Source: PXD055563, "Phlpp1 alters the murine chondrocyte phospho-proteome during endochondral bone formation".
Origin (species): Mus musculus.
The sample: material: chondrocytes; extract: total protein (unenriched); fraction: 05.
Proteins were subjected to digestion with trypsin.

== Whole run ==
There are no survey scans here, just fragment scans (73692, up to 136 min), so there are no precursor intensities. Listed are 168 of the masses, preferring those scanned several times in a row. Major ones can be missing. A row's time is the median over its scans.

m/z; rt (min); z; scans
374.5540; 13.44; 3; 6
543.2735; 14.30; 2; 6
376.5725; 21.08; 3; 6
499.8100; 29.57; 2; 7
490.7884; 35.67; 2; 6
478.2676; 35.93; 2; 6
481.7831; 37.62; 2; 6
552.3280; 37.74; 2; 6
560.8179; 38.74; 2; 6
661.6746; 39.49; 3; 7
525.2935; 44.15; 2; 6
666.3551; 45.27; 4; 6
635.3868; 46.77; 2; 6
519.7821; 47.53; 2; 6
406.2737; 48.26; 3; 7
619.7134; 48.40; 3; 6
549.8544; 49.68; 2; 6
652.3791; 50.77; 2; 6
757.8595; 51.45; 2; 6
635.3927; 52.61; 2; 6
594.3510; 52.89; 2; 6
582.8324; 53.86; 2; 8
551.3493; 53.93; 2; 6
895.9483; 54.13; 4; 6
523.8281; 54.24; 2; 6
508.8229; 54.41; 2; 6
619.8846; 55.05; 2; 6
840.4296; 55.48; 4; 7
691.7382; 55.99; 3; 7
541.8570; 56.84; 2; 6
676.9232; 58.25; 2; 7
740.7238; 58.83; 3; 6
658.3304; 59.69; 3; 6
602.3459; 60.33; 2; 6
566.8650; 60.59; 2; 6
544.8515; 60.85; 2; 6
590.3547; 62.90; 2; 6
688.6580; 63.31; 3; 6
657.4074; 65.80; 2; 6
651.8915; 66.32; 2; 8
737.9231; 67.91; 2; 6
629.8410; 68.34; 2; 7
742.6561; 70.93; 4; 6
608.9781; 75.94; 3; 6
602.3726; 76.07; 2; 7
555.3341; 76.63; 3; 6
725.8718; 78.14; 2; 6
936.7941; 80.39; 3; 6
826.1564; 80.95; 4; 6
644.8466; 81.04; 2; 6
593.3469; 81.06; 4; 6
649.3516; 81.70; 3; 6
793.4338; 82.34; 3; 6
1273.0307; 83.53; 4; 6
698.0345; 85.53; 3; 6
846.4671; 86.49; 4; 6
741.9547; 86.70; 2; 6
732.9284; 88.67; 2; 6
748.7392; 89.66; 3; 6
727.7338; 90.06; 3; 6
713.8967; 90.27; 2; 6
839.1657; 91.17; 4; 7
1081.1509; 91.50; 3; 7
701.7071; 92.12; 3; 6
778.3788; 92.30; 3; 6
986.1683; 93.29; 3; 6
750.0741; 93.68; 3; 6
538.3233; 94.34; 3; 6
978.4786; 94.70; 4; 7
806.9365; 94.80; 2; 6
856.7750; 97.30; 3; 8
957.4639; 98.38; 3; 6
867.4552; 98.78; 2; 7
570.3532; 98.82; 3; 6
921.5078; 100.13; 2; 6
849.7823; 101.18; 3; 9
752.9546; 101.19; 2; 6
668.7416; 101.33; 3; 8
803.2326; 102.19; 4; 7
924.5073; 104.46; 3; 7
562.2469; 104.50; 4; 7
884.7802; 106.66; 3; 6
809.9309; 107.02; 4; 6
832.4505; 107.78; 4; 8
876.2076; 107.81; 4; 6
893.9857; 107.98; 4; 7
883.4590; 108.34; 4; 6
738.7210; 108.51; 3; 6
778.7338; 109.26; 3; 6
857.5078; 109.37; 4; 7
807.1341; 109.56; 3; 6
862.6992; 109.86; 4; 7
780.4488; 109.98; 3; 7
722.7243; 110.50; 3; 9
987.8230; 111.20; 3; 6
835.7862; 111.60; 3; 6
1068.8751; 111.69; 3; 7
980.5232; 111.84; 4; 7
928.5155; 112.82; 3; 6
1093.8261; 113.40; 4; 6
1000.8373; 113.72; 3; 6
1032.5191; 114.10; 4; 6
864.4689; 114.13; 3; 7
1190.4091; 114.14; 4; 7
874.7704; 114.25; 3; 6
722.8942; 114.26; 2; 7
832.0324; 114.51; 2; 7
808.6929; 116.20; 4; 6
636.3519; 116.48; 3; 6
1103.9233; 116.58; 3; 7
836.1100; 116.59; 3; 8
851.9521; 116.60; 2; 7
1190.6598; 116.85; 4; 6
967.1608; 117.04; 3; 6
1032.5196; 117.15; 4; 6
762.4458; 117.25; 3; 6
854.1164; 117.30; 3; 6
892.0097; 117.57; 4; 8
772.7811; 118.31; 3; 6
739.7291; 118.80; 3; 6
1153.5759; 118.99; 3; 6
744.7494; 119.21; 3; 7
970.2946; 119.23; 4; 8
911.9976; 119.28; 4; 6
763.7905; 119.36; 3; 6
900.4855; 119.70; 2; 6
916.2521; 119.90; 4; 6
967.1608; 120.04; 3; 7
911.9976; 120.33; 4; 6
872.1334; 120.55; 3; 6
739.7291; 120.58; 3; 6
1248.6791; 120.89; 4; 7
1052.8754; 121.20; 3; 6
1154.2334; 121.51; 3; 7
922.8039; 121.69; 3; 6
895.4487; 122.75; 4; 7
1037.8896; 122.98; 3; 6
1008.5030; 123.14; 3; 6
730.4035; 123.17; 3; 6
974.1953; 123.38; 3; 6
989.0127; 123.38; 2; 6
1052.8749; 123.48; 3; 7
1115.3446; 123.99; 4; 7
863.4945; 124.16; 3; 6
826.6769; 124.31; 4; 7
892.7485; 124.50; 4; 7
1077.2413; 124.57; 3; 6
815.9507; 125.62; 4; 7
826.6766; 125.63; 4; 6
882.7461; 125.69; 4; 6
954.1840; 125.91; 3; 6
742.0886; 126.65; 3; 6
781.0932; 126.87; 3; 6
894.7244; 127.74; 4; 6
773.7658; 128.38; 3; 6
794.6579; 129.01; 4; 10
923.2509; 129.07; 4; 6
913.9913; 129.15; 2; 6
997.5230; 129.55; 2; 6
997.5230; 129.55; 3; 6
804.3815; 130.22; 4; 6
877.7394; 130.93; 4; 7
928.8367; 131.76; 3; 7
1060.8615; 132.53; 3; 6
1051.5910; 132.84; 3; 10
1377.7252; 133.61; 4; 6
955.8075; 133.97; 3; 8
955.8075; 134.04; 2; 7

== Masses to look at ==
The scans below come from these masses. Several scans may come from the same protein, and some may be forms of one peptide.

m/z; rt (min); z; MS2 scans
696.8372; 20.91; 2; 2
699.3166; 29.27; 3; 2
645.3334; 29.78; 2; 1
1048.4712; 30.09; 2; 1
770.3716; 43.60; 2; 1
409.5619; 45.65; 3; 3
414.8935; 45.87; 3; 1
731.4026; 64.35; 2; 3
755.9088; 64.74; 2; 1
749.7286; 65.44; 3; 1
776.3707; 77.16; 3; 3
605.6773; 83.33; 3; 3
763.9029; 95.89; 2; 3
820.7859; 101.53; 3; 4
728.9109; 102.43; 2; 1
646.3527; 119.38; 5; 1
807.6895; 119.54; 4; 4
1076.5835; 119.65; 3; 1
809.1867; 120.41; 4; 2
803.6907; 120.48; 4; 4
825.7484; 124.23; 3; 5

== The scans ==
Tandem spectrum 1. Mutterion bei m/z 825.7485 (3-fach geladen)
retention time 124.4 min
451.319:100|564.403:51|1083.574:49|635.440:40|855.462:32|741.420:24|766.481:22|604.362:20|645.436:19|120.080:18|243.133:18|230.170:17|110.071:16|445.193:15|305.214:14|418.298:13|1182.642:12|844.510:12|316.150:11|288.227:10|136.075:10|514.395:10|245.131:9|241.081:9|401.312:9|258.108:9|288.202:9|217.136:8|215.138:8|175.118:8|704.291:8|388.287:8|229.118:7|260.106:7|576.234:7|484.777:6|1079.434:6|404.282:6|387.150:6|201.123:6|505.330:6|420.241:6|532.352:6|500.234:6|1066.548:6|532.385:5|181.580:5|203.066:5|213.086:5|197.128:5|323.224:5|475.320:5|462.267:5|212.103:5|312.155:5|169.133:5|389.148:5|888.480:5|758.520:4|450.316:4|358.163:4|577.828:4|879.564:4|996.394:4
Peak annotations: 451.319 [y1], 564.403 [y2], 635.440 [y3], 766.481 [y4], 879.564 [y5], 203.066 [b2], 316.150 [b3], 445.193 [b4], 576.234 [b5], 704.291 [b6], 996.394 [b8], 1079.434 [b9-H2O], 358.163 [int. DLE], 387.150 [int. QEE], 389.148 [int. EMQ], 500.234 [int. LQEE], 136.075 [imm(Y)], 305.214 [tag ion]
Best match: SDLEMQYETLQEELMALK[TMTpro], confident, 99%

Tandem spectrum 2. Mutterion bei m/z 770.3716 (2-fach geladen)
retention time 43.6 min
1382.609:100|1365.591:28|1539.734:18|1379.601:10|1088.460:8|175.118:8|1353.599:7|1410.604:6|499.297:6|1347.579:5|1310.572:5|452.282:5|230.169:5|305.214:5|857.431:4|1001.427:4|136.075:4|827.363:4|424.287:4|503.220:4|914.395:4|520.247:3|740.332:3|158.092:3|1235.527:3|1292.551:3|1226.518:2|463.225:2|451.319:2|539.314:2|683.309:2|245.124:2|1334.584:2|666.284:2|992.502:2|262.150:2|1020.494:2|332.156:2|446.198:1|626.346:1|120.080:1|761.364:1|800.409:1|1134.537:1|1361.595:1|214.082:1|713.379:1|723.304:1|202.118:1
Peak annotations: 175.118 [y1], 262.150 [y2], 463.225 [y5], 520.247 [y6], 683.309 [y7], 740.332 [y8], 827.363 [y9], 914.395 [y10], 1001.427 [y11], 1088.460 [y12], 452.282 [b1], 539.314 [b2], 626.346 [b3], 713.379 [b4], 800.409 [b5], 857.431 [b6], 1020.494 [b7], 1134.537 [b9], 158.092 [y1-NH3], 245.124 [y2-NH3], 332.156 [y3-NH3], 446.198 [y5-NH3], 503.220 [y6-NH3], 666.284 [y7-NH3], 723.304 [y8-NH3], 424.287 [a1], 992.502 [a7], 761.364 [parent-H2O²⁺], 1539.734 [parent], 120.080 [imm(F)], 136.075 [imm(Y)], 305.214 [tag ion]
Best match: [TMTpro]-FSSSSGYGGGSSR, confident, 99%

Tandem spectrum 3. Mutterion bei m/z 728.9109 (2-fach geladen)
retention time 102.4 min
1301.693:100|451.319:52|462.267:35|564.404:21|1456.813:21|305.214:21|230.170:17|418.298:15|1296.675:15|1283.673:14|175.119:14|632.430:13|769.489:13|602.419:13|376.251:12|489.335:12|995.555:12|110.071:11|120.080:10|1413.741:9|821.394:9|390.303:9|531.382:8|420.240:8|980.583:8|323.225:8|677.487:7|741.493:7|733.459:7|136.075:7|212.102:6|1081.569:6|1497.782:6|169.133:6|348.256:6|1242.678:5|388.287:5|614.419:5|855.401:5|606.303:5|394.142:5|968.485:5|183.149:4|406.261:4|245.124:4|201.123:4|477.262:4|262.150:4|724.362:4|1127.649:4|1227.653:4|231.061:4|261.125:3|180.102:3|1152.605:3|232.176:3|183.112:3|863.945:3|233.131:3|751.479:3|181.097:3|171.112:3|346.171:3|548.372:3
Peak annotations: 175.119 [y1], 262.150 [y2], 462.267 [y4], 724.362 [y6], 855.401 [y7], 968.485 [y8], 1081.569 [y9], 376.251 [b1], 489.335 [b2], 602.419 [b3], 733.459 [b4], 995.555 [b6], 245.124 [y2-NH3], 346.171 [y3-NH3], 348.256 [a1], 1456.813 [parent], 394.142 [int. MFD], 120.080 [imm(F)], 305.214 [tag ion]
Best match: [TMTpro]-AIIMFDVTSR, confident, 99%

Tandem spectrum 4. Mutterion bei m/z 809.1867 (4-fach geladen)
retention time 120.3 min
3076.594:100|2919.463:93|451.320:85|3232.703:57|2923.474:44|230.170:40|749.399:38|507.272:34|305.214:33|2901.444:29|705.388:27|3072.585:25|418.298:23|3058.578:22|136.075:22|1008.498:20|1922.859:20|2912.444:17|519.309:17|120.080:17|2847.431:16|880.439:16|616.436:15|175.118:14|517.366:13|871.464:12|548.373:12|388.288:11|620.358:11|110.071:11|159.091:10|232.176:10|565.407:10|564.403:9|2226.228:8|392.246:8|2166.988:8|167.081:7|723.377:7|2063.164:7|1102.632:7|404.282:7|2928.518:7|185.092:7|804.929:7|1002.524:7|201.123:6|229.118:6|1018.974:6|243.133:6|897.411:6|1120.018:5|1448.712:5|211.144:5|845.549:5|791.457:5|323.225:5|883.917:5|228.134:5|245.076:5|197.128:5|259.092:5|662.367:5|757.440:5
Peak annotations: 451.320 [y1], 2063.164 [y12], 2226.228 [y13], 392.246 [b1], 507.272 [b2], 620.358 [b3], 749.399 [b4], 880.439 [b5], 1008.498 [b6], 1922.859 [b13], 2166.988 [b15], 804.929 [parent-NH3⁴⁺], 136.075 [imm(Y)], 305.214 [tag ion]
Best match: [TMTpro]-SDLEMQYETLQEELMALK[TMTpro]K[TMTpro] with a sodium ion in place of a proton (+21.982 Da) (unlocalised), fairly confident, 90%

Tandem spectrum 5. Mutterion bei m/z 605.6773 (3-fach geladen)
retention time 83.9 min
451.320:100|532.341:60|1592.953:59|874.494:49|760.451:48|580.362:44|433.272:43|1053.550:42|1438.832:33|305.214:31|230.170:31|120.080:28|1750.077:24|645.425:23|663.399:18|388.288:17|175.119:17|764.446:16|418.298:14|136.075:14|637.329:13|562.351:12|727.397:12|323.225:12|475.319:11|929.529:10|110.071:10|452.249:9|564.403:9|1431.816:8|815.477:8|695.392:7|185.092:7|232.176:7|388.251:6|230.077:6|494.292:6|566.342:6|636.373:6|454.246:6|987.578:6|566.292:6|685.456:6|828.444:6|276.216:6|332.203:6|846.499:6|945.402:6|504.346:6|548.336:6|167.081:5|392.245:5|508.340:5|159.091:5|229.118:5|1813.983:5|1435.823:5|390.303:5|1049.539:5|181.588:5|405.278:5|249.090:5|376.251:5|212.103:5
Peak annotations: 451.320 [y1], 580.362 [y2], 727.397 [y3], 828.444 [y4], 433.272 [b1], 532.341 [b2], 645.425 [b3], 760.451 [b4], 874.494 [b5], 987.578 [b6], 562.351 [y2-H2O], 663.399 [y3-CH4SO], 764.446 [y4-CH4SO], 405.278 [a1], 504.346 [a2], 846.499 [a5], 229.118 [int. LD], 230.077 [int. DN], 249.090 [int. TM[Oxidation]], 305.214 [tag ion]
Best match: [TMTpro]-QVLDNLTM[Oxidation]EK[TMTpro], confident, 99%

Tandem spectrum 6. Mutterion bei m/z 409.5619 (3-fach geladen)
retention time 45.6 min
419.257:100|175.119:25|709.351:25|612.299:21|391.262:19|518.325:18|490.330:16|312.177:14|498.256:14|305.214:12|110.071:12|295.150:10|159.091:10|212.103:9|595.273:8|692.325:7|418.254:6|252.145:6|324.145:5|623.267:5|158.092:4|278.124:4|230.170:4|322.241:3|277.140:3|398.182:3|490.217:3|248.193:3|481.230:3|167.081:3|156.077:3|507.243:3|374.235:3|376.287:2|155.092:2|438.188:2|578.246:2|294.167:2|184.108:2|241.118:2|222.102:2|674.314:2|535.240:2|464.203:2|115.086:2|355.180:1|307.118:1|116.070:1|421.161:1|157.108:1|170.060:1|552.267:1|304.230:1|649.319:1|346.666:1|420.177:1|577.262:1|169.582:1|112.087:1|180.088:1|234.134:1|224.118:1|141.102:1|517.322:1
Peak annotations: 175.119 [y1], 312.177 [y2], 498.256 [y3], 612.299 [y4], 709.351 [y5], 355.180 [y5²⁺], 419.257 [b1], 518.325 [b2], 157.108 [y1-H2O], 158.092 [y1-NH3], 294.167 [y2-H2O], 295.150 [y2-NH3], 481.230 [y3-NH3], 241.118 [y3-NH3²⁺], 595.273 [y4-NH3], 692.325 [y5-NH3], 346.666 [y5-NH3²⁺], 391.262 [a1], 490.330 [a2], 184.108 [int. PN-CO], 212.103 [int. PN], 324.145 [int. WH], 398.182 [int. PNW], 438.188 [int. NWH], 535.240 [int. PNWH], 110.071 [imm(H)], 112.087 [imm(R-NH3)], 159.091 [imm(W)], 305.214 [tag ion]
Best match: [TMTpro]-NVPNWHR, confident, 99%

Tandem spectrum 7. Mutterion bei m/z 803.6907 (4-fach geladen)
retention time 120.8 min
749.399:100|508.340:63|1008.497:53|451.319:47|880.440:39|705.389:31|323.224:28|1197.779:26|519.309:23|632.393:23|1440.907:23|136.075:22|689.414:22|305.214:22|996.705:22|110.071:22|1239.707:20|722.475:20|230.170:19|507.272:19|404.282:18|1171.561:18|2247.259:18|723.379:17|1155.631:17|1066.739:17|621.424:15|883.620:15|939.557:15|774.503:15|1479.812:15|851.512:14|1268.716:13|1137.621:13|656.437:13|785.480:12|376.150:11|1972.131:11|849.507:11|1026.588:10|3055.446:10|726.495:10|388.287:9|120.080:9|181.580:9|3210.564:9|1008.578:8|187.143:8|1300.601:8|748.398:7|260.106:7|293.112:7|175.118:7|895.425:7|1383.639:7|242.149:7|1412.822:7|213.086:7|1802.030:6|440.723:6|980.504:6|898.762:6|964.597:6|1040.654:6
Relative to scan 4, this peptide measures about 21.98 Da lighter. Shared peaks include that scan's b2, b4, b5, b6 and y1.
Peak annotations: 451.319 [y1], 883.620 [y2], 996.705 [y3], 656.437 [y6²⁺], 1440.907 [y7], 785.480 [y8²⁺], 849.507 [y9²⁺], 507.272 [b2], 749.399 [b4], 880.440 [b5], 1008.497 [b6], 1171.561 [b7], 1300.601 [b8], 1383.639 [b9-H2O], 980.504 [a6], 136.075 [imm(Y)], 305.214 [tag ion]
Best match: [TMTpro]-SDLEMQYETLQEELMALK[TMTpro]K[TMTpro], confident, 99%

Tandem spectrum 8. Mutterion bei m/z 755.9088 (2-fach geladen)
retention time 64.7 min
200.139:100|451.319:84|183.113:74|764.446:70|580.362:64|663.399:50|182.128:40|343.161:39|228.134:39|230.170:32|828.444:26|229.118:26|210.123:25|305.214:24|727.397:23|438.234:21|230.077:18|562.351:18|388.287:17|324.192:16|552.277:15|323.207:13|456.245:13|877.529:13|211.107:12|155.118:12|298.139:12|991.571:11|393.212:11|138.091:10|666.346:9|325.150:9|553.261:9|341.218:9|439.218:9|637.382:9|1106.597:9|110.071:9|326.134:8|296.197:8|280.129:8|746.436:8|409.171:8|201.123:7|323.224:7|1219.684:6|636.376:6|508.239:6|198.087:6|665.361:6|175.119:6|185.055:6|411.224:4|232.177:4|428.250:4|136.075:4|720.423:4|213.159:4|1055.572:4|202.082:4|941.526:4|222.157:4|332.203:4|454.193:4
Relative to scan 5, the neutral mass is about 304.21 Da lighter. Recurring here: that scan's y1, y2, y3 and y4. Shifted by that mass: scan 5's b2 to 228.134, b3 to 341.218, b4 to 456.245.
Peak annotations: 451.319 [y1], 580.362 [y2], 727.397 [y3], 828.444 [y4], 941.526 [y5], 1055.572 [y6], 228.134 [b2], 341.218 [b3], 456.245 [b4], 562.351 [y2-H2O], 663.399 [y3-CH4SO], 764.446 [y4-CH4SO], 877.529 [y5-CH4SO], 991.571 [y6-CH4SO], 1106.597 [y7-CH4SO], 1219.684 [y8-CH4SO], 210.123 [b2-H2O], 211.107 [b2-NH3], 323.207 [b3-H2O], 324.192 [b3-NH3], 438.234 [b4-H2O], 439.218 [b4-NH3], 552.277 [b5-H2O], 553.261 [b5-NH3], 665.361 [b6-H2O], 666.346 [b6-NH3], 200.139 [a2], 428.250 [a4], 201.123 [int. LD-CO], 202.082 [int. DN-CO], 213.159 [int. VL], 229.118 [int. LD], 230.077 [int. DN], 343.161 [int. LDN], 305.214 [tag ion]
Best match: QVLDNLTM[Oxidation]EK[TMTpro], confident, 99%

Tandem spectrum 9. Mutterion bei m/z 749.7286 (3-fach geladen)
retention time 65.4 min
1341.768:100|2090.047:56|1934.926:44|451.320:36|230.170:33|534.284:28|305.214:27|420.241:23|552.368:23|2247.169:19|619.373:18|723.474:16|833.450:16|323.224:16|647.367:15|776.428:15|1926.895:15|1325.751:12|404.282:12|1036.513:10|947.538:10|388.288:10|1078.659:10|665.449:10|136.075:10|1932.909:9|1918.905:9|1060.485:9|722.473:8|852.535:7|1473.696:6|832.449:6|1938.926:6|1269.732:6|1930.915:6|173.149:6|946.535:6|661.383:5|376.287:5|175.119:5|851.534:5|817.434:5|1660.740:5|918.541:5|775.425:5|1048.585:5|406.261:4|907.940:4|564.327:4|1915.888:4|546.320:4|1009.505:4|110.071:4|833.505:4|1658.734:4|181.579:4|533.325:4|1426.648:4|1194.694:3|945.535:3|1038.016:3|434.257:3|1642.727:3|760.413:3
Peak annotations: 451.320 [y1], 817.434 [y4], 1473.696 [y11], 404.282 [b1], 533.325 [b2], 661.383 [b3], 376.287 [a1], 2247.169 [parent], 305.214 [tag ion]
Best match: [TMTpro]-VEQLGAEGNVEESQK[TMTpro], carrying a sodium ion in place of a proton (+21.982 Da) at an undetermined site, tentative, 40%

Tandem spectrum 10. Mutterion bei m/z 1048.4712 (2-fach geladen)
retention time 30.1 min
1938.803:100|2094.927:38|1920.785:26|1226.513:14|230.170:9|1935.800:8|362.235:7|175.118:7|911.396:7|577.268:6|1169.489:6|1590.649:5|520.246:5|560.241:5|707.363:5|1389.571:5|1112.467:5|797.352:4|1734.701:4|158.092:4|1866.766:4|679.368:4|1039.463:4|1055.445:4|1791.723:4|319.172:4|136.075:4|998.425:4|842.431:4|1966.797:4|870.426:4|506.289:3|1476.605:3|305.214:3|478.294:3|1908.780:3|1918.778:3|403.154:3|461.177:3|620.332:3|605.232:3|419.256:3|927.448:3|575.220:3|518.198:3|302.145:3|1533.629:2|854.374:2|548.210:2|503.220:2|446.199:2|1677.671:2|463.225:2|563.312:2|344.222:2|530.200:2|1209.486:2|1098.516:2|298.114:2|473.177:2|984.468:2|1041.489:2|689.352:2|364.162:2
Peak annotations: 175.118 [y1], 319.172 [y3], 463.225 [y5], 520.246 [y6], 577.268 [y7], 797.352 [y9], 854.374 [y10], 911.396 [y11], 998.425 [y12], 1055.445 [y13], 1112.467 [y14], 1169.489 [y15], 1226.513 [y16], 1389.571 [y17], 1476.605 [y18], 1533.629 [y19], 1590.649 [y20], 1677.671 [y21], 1734.701 [y22], 362.235 [b1], 419.256 [b2], 506.289 [b3], 563.312 [b4], 620.332 [b5], 707.363 [b6], 870.426 [b7], 927.448 [b8], 984.468 [b9], 1041.489 [b10], 1098.516 [b11], 158.092 [y1-NH3], 302.145 [y3-NH3], 446.199 [y5-NH3], 503.220 [y6-NH3], 560.241 [y7-NH3], 1209.486 [y16-NH3], 689.352 [b6-H2O], 478.294 [a3], 679.368 [a6], 842.431 [a7], 1039.463 [parent-H2O²⁺], 136.075 [imm(Y)], 305.214 [tag ion]
Best match: [TMTpro]-GGSGGSYGGGGSGGGYGGGSGSR, confident, 99%

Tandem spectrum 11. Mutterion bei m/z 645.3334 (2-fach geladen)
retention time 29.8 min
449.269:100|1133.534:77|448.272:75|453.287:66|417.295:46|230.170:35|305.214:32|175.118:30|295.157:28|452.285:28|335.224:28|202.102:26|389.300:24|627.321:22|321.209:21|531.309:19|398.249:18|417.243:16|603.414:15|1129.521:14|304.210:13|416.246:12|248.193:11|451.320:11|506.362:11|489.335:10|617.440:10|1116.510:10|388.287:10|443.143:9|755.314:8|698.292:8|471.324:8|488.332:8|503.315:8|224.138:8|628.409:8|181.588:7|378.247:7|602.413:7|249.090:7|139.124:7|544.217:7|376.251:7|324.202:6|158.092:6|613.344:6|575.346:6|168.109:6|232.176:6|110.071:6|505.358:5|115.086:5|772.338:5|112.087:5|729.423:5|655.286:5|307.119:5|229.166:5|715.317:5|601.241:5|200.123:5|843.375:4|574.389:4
Peak annotations: 175.118 [y1], 715.317 [y6], 772.338 [y7], 843.375 [y8], 376.251 [b1], 575.346 [b4], 729.423 [b6], 158.092 [y1-NH3], 544.217 [y4-NH3], 601.241 [y5-NH3], 698.292 [y6-NH3], 755.314 [y7-NH3], 112.087 [imm(R-NH3)], 305.214 [tag ion]
Best match: [TMTpro]-AAAGPGPC[Carbamidomethyl]ER, fairly confident, 90%

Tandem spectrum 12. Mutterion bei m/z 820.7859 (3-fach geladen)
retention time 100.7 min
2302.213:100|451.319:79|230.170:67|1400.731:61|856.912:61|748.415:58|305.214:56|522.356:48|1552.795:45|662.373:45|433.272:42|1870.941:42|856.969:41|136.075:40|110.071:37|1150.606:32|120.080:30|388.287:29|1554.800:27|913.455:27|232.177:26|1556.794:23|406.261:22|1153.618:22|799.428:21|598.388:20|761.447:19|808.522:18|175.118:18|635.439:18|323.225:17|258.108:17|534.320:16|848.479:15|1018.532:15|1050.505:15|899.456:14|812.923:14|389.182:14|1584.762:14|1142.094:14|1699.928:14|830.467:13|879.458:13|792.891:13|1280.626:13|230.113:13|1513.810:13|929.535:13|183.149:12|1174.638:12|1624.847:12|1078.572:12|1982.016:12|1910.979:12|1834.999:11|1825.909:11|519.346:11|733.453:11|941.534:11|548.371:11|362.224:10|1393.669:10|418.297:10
Peak annotations: 451.319 [y1], 522.356 [y2], 635.439 [y3], 856.969 [y11²⁺], 406.261 [b1], 519.346 [b2], 748.415 [b4], 879.458 [b5], 1584.762 [b10], 792.891 [b10²⁺], 856.912 [b11²⁺], 1825.909 [b12], 913.455 [b12²⁺], 1018.532 [b6-NH3], 136.075 [imm(Y)], 305.214 [tag ion]
Best match: [TMTpro]-TLNDMRQEYEQLIAK[TMTpro], confident, 99%

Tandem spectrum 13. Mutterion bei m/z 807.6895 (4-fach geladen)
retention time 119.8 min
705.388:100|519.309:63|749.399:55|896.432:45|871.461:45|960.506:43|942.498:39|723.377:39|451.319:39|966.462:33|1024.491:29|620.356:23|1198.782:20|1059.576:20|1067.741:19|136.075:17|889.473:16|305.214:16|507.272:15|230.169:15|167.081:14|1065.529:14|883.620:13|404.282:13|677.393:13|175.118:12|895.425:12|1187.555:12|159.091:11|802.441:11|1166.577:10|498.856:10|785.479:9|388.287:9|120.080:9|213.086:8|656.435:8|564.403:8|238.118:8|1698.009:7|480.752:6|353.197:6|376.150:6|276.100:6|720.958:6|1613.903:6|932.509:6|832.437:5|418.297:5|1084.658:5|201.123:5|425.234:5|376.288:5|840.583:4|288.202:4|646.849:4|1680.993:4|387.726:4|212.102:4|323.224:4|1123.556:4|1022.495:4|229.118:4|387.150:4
Relative to scan 7, the neutral mass is about 16.00 Da heavier. The peaks in common include that scan's b2, b4, y1, y2, y6²⁺ and y8²⁺. Shifted by that mass: scan 7's b5 to 896.432, b6 to 1024.491, b7 to 1187.555.
Peak annotations: 451.319 [y1], 883.620 [y2], 498.856 [y3²⁺], 1067.741 [y4], 1198.782 [y5], 656.435 [y6²⁺], 720.958 [y7²⁺], 785.479 [y8²⁺], 1698.009 [y9], 507.272 [b2], 620.356 [b3], 749.399 [b4], 896.432 [b5], 1024.491 [b6], 1187.555 [b7], 1680.993 [y9-NH3], 832.437 [b5-CH4SO], 1123.556 [b7-CH4SO], 387.150 [int. QEE], 136.075 [imm(Y)], 305.214 [tag ion]
Best match: [TMTpro]-SDLEM[Oxidation]QYETLQEELMALK[TMTpro]K[TMTpro], confident, 99%

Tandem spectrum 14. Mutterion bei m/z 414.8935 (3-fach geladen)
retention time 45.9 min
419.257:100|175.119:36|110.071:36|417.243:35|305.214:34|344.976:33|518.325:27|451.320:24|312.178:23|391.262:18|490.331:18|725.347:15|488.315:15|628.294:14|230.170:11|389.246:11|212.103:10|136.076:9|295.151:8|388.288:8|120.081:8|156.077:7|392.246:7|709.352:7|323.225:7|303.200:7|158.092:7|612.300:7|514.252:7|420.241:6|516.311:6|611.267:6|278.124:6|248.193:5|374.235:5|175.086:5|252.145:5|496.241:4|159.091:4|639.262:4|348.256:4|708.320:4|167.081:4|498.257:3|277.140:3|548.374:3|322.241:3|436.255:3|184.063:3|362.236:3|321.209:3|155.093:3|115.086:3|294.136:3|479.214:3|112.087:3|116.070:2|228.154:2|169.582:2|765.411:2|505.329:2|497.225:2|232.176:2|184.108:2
Compared with scan 6, the neutral mass is about 15.99 Da heavier. The peaks in common include scan 6's b1, b2, y1 and y2. Moved by the same mass: scan 6's y3 to 514.252, y4 to 628.294, y5 to 725.347.
Peak annotations: 175.119 [y1], 312.178 [y2], 514.252 [y3], 628.294 [y4], 725.347 [y5], 419.257 [b1], 518.325 [b2], 158.092 [y1-NH3], 295.151 [y2-NH3], 496.241 [y3-H2O], 497.225 [y3-NH3], 611.267 [y4-NH3], 708.320 [y5-NH3], 391.262 [a1], 490.331 [a2], 184.108 [int. PN-CO], 212.103 [int. PN], 110.071 [imm(H)], 112.087 [imm(R-NH3)], 159.091 [imm(W)], 305.214 [tag ion]
Best match: [TMTpro]-NVPNW[Oxidation]HR, leaning, 75%

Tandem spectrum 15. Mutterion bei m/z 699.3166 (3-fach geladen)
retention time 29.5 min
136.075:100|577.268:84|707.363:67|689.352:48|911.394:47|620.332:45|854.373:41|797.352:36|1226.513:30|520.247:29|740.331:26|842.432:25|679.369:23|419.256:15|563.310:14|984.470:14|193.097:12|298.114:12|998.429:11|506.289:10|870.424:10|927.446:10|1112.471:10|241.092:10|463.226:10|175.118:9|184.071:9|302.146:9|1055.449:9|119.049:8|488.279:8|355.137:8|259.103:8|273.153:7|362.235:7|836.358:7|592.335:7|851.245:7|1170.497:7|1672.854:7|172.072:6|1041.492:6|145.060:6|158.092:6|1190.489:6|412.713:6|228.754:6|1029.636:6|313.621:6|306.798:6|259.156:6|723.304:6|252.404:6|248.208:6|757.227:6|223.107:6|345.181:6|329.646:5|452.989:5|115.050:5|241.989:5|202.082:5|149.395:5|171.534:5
The same neutral mass as scan 10, at another charge. Shared peaks include that scan's y7, y9, y10, y11, y12, y13, y14 and y16.
Peak annotations: 175.118 [y1], 463.226 [y5], 520.247 [y6], 577.268 [y7], 740.331 [y8], 797.352 [y9], 854.373 [y10], 911.394 [y11], 998.429 [y12], 1055.449 [y13], 1112.471 [y14], 1226.513 [y16], 362.235 [b1], 419.256 [b2], 506.289 [b3], 563.310 [b4], 620.332 [b5], 707.363 [b6], 870.424 [b7], 927.446 [b8], 984.470 [b9], 1041.492 [b10], 158.092 [y1-NH3], 302.146 [y3-NH3], 723.304 [y8-NH3], 836.358 [y10-H2O], 488.279 [b3-H2O], 689.352 [b6-H2O], 592.335 [a5], 679.369 [a6], 842.432 [a7], 115.050 [int. GG], 145.060 [int. GS], 172.072 [int. GGG], 184.071 [int. GSG-H2O], 202.082 [int. GSG], 259.103 [int. GSGG], 136.075 [imm(Y)]
Best match: [TMTpro]-GGSGGSYGGGGSGGGYGGGSGSR, confident, 99%

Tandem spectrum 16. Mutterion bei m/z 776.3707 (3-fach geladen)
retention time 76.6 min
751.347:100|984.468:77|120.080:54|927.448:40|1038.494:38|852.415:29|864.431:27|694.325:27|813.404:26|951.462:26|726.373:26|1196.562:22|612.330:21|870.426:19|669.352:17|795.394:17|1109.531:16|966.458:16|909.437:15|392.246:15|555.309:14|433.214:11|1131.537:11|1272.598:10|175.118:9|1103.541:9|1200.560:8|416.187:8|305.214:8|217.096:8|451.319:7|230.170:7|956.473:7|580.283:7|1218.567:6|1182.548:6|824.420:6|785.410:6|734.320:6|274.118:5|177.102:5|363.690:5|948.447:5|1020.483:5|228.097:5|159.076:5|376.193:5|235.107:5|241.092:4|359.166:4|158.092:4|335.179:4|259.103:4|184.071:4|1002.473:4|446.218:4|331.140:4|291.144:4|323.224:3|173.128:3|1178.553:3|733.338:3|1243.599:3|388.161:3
Peak annotations: 175.118 [y1], 376.193 [y4], 433.214 [y5], 580.283 [y6], 694.325 [y8], 751.347 [y9], 864.431 [y10], 951.462 [y11], 1038.494 [y12], 1109.531 [y13], 1196.562 [y14], 392.246 [b1], 555.309 [b2], 612.330 [b3], 669.352 [b4], 726.373 [b5], 813.404 [b6], 870.426 [b7], 927.448 [b8], 984.468 [b9], 1131.537 [b10], 1218.567 [b11], 158.092 [y1-NH3], 359.166 [y4-NH3], 416.187 [y5-NH3], 733.338 [y9-H2O], 734.320 [y9-NH3], 1020.483 [y12-H2O], 1178.553 [y14-H2O], 795.394 [b6-H2O], 852.415 [b7-H2O], 909.437 [b8-H2O], 966.458 [b9-H2O], 1200.560 [b11-H2O], 785.410 [a6], 956.473 [a9], 1103.541 [a10], 159.076 [int. SA], 217.096 [int. FS-H2O], 235.107 [int. FS], 259.103 [int. GGGS], 120.080 [imm(F)], 305.214 [tag ion]
Best match: [TMTpro]-SYGGGSGGGFSASSLGGGFGGGSR, confident, 99%

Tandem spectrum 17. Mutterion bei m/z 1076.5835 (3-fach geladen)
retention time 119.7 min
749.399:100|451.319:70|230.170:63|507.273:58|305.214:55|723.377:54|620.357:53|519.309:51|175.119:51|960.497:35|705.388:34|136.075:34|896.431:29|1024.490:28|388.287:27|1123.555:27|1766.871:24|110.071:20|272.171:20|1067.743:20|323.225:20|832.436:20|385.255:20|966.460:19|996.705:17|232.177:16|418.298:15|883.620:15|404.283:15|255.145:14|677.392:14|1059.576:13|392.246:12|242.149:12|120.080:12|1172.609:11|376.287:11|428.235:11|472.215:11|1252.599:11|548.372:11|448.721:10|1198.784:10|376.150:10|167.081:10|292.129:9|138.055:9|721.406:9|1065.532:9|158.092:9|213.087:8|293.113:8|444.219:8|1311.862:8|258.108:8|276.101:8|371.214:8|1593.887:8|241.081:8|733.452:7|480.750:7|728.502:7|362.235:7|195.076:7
The same neutral mass as scan 13, at another charge and at about the same time. The peaks in common include scan 13's b3, b4, b5, b6, y1, y2, y4 and y5.
Peak annotations: 451.319 [y1], 883.620 [y2], 996.705 [y3], 1067.743 [y4], 1198.784 [y5], 1311.862 [y6], 392.246 [b1], 507.273 [b2], 620.357 [b3], 749.399 [b4], 896.431 [b5], 1024.490 [b6], 832.436 [b5-CH4SO], 960.497 [b6-CH4SO], 1123.555 [b7-CH4SO], 1252.599 [b8-CH4SO], 721.406 [a4], 136.075 [imm(Y)], 305.214 [tag ion]
Best match: [TMTpro]-SDLEM[Oxidation]QYETLQEELMALK[TMTpro]K[TMTpro], confident, 99%

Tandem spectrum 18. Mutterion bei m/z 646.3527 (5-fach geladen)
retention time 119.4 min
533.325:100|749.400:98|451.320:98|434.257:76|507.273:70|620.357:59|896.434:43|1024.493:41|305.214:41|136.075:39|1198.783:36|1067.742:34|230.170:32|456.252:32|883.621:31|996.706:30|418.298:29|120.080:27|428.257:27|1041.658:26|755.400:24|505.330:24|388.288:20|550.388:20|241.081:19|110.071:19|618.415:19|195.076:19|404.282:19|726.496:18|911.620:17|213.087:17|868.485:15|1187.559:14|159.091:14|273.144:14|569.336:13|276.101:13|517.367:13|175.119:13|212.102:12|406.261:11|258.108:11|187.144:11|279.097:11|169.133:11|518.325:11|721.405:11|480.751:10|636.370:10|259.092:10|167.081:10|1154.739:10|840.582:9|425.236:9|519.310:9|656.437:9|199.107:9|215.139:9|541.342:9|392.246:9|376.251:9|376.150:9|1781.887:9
Same neutral mass as scan 17, at another charge and at about the same time. Recurring here: scan 17's b4, b5, b6, y1, y2, y3, y4 and y5.
Peak annotations: 451.320 [y1], 883.621 [y2], 996.706 [y3], 1067.742 [y4], 1198.783 [y5], 656.437 [y6²⁺], 392.246 [b1], 507.273 [b2], 620.357 [b3], 749.400 [b4], 896.434 [b5], 1024.493 [b6], 1187.559 [b7], 721.405 [a4], 136.075 [imm(Y)], 305.214 [tag ion]
Best match: [TMTpro]-SDLEM[Oxidation]QYETLQEELMALK[TMTpro]K[TMTpro], confident, 99%

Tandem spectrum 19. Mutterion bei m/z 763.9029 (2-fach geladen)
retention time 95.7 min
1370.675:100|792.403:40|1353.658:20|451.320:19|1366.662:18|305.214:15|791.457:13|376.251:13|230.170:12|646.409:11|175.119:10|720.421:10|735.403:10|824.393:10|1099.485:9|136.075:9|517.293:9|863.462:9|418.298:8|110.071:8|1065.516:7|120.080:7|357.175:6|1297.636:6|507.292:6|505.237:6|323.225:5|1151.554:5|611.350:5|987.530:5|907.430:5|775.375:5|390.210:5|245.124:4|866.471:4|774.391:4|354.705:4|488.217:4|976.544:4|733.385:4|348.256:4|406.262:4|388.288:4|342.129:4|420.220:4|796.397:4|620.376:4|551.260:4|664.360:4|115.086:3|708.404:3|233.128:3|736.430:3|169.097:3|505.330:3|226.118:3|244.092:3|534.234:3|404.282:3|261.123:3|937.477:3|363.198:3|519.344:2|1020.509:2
Peak annotations: 175.119 [y1], 363.198 [y3], 420.220 [y4], 551.260 [y5], 792.403 [y7], 907.430 [y8], 1020.509 [y9], 1151.554 [y10], 376.251 [b1], 507.292 [b2], 620.376 [b3], 735.403 [b4], 863.462 [b5], 976.544 [b6], 245.124 [y2-NH3], 534.234 [y5-NH3], 774.391 [y7-H2O], 775.375 [y7-NH3], 348.256 [a1], 357.175 [int. LDQ], 488.217 [int. MLDQ], 305.214 [tag ion]
Best match: [TMTpro]-AMLDQLMGTSR, confident, 99%

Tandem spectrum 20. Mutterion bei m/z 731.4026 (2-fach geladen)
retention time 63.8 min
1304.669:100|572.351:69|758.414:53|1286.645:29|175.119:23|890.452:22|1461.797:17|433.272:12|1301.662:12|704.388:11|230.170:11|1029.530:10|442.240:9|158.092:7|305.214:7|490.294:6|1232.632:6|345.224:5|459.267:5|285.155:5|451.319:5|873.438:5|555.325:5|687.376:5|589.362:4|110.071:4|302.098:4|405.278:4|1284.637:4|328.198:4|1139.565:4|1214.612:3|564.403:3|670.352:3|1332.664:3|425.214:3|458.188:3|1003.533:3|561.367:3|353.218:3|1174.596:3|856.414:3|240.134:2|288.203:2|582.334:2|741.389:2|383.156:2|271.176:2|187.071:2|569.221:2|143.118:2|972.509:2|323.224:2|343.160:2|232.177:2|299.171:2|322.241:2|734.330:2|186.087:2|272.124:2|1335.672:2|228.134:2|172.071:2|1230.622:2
Peak annotations: 175.119 [y1], 288.203 [y2], 345.224 [y3], 459.267 [y4], 572.351 [y5], 687.376 [y6], 758.414 [y7], 873.438 [y8], 972.509 [y9], 1029.530 [y10], 433.272 [b1], 490.294 [b2], 589.362 [b3], 704.388 [b4], 890.452 [b6], 1003.533 [b7], 1174.596 [b9], 158.092 [y1-NH3], 271.176 [y2-NH3], 328.198 [y3-NH3], 442.240 [y4-NH3], 555.325 [y5-NH3], 670.352 [y6-NH3], 741.389 [y7-NH3], 856.414 [y8-NH3], 405.278 [a1], 561.367 [a3], 1461.797 [parent], 172.071 [int. NG], 187.071 [int. DA], 228.134 [int. IN], 272.124 [int. GVD], 285.155 [int. ING], 302.098 [int. DAD], 343.160 [int. DIN], 305.214 [tag ion]
Best match: [TMTpro]-QGVDADINGLR, confident, 99%

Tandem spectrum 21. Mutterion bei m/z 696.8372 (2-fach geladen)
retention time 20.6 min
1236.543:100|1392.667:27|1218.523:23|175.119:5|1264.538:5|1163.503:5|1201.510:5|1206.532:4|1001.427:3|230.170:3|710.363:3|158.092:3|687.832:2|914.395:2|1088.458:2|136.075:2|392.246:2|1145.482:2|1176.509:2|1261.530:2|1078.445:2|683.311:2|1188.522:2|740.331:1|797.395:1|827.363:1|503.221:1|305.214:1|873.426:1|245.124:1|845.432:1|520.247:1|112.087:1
Relative to scan 2, the neutral mass is about 147.07 Da lighter. Recurring here: that scan's y1, y6, y7, y8, y9, y10 and y11. Shifted by that mass: that scan's b2 to 392.246 (b1 here), b6 to 710.363 (b5 here), b7 to 873.426 (b6 here).
Peak annotations: 175.119 [y1], 520.247 [y6], 683.311 [y7], 740.331 [y8], 827.363 [y9], 914.395 [y10], 1001.427 [y11], 392.246 [b1], 710.363 [b5], 873.426 [b6], 158.092 [y1-NH3], 245.124 [y2-NH3], 503.221 [y6-NH3], 845.432 [a6], 687.832 [parent-H2O²⁺], 1392.667 [parent], 112.087 [imm(R-NH3)], 136.075 [imm(Y)], 305.214 [tag ion]
Best match: [TMTpro]-SSSSGYGGGSSR, fairly confident, 90%

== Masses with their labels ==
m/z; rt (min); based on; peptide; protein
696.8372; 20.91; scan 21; [TMTpro]-SSSSGYGGGSSR; KRT9 of Homo sapiens (or a close relative), a contaminant
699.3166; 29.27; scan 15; [TMTpro]-GGSGGSYGGGGSGGGYGGGSGSR; KRT9 of Homo sapiens (or a close relative), a contaminant
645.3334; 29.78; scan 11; [TMTpro]-AAAGPGPC[Carbamidomethyl]ER; Sqstm1
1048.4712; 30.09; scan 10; [TMTpro]-GGSGGSYGGGGSGGGYGGGSGSR; KRT9 of Homo sapiens (or a close relative), a contaminant
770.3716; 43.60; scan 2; [TMTpro]-FSSSSGYGGGSSR; KRT9 of Homo sapiens (or a close relative), a contaminant
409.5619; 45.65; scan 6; [TMTpro]-NVPNWHR; Ran
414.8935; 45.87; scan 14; [TMTpro]-NVPNW[Oxidation]HR (uncertain); Ran, if the peptide is right
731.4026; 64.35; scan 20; [TMTpro]-QGVDADINGLR; KRT9 of Homo sapiens (or a close relative), a contaminant
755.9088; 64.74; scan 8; QVLDNLTM[Oxidation]EK[TMTpro]; KRT9 of Homo sapiens (or a close relative), a contaminant
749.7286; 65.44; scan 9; [TMTpro]-VEQLGAEGNVEESQK[TMTpro] with a sodium ion in place of a proton (+21.982 Da) (unlocalised) (only a guess); Luc7l2, if the peptide is right
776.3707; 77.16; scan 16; [TMTpro]-SYGGGSGGGFSASSLGGGFGGGSR; KRT9 of Homo sapiens (or a close relative), a contaminant
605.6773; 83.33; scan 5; [TMTpro]-QVLDNLTM[Oxidation]EK[TMTpro]; KRT9 of Homo sapiens (or a close relative), a contaminant
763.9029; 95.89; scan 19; [TMTpro]-AMLDQLMGTSR; Luc7l2
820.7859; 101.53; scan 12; [TMTpro]-TLNDMRQEYEQLIAK[TMTpro]; KRT9 of Homo sapiens (or a close relative), a contaminant
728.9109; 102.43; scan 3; [TMTpro]-AIIMFDVTSR; Ran (or a close relative)
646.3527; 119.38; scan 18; [TMTpro]-SDLEM[Oxidation]QYETLQEELMALK[TMTpro]K[TMTpro]; KRT9 of Homo sapiens (or a close relative), a contaminant
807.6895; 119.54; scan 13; [TMTpro]-SDLEM[Oxidation]QYETLQEELMALK[TMTpro]K[TMTpro]; KRT9 of Homo sapiens (or a close relative), a contaminant
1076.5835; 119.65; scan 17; [TMTpro]-SDLEM[Oxidation]QYETLQEELMALK[TMTpro]K[TMTpro]; KRT9 of Homo sapiens (or a close relative), a contaminant
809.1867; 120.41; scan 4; [TMTpro]-SDLEMQYETLQEELMALK[TMTpro]K[TMTpro] with a sodium ion in place of a proton (+21.982 Da); the site is not settled; KRT9 of Homo sapiens (or a close relative), a contaminant
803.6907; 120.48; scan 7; [TMTpro]-SDLEMQYETLQEELMALK[TMTpro]K[TMTpro]; KRT9 of Homo sapiens (or a close relative), a contaminant
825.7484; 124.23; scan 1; SDLEMQYETLQEELMALK[TMTpro]; KRT9 of Homo sapiens (or a close relative), a contaminant

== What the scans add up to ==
- Scans 1, 2, 4, 5, 7, 8, 10, 12, 13, 15, 16, 17, 18, 20 and 21: 9 peptides of Keratin, type I cytoskeletal 9 (KRT9, P35527, Homo sapiens), a common contaminant. These scans cover residues 47-59, 72-95, 251-290, 322-336 and 491-513 of its 623 residues.
- Scans 3 and 6: 2 peptides of GTP-binding nuclear protein Ran (Ran, P62827). These scans cover residues 86-95 and 100-106 of its 216 residues. 1 of the peptides could also come from a close relative. Scan 14 may belong here too.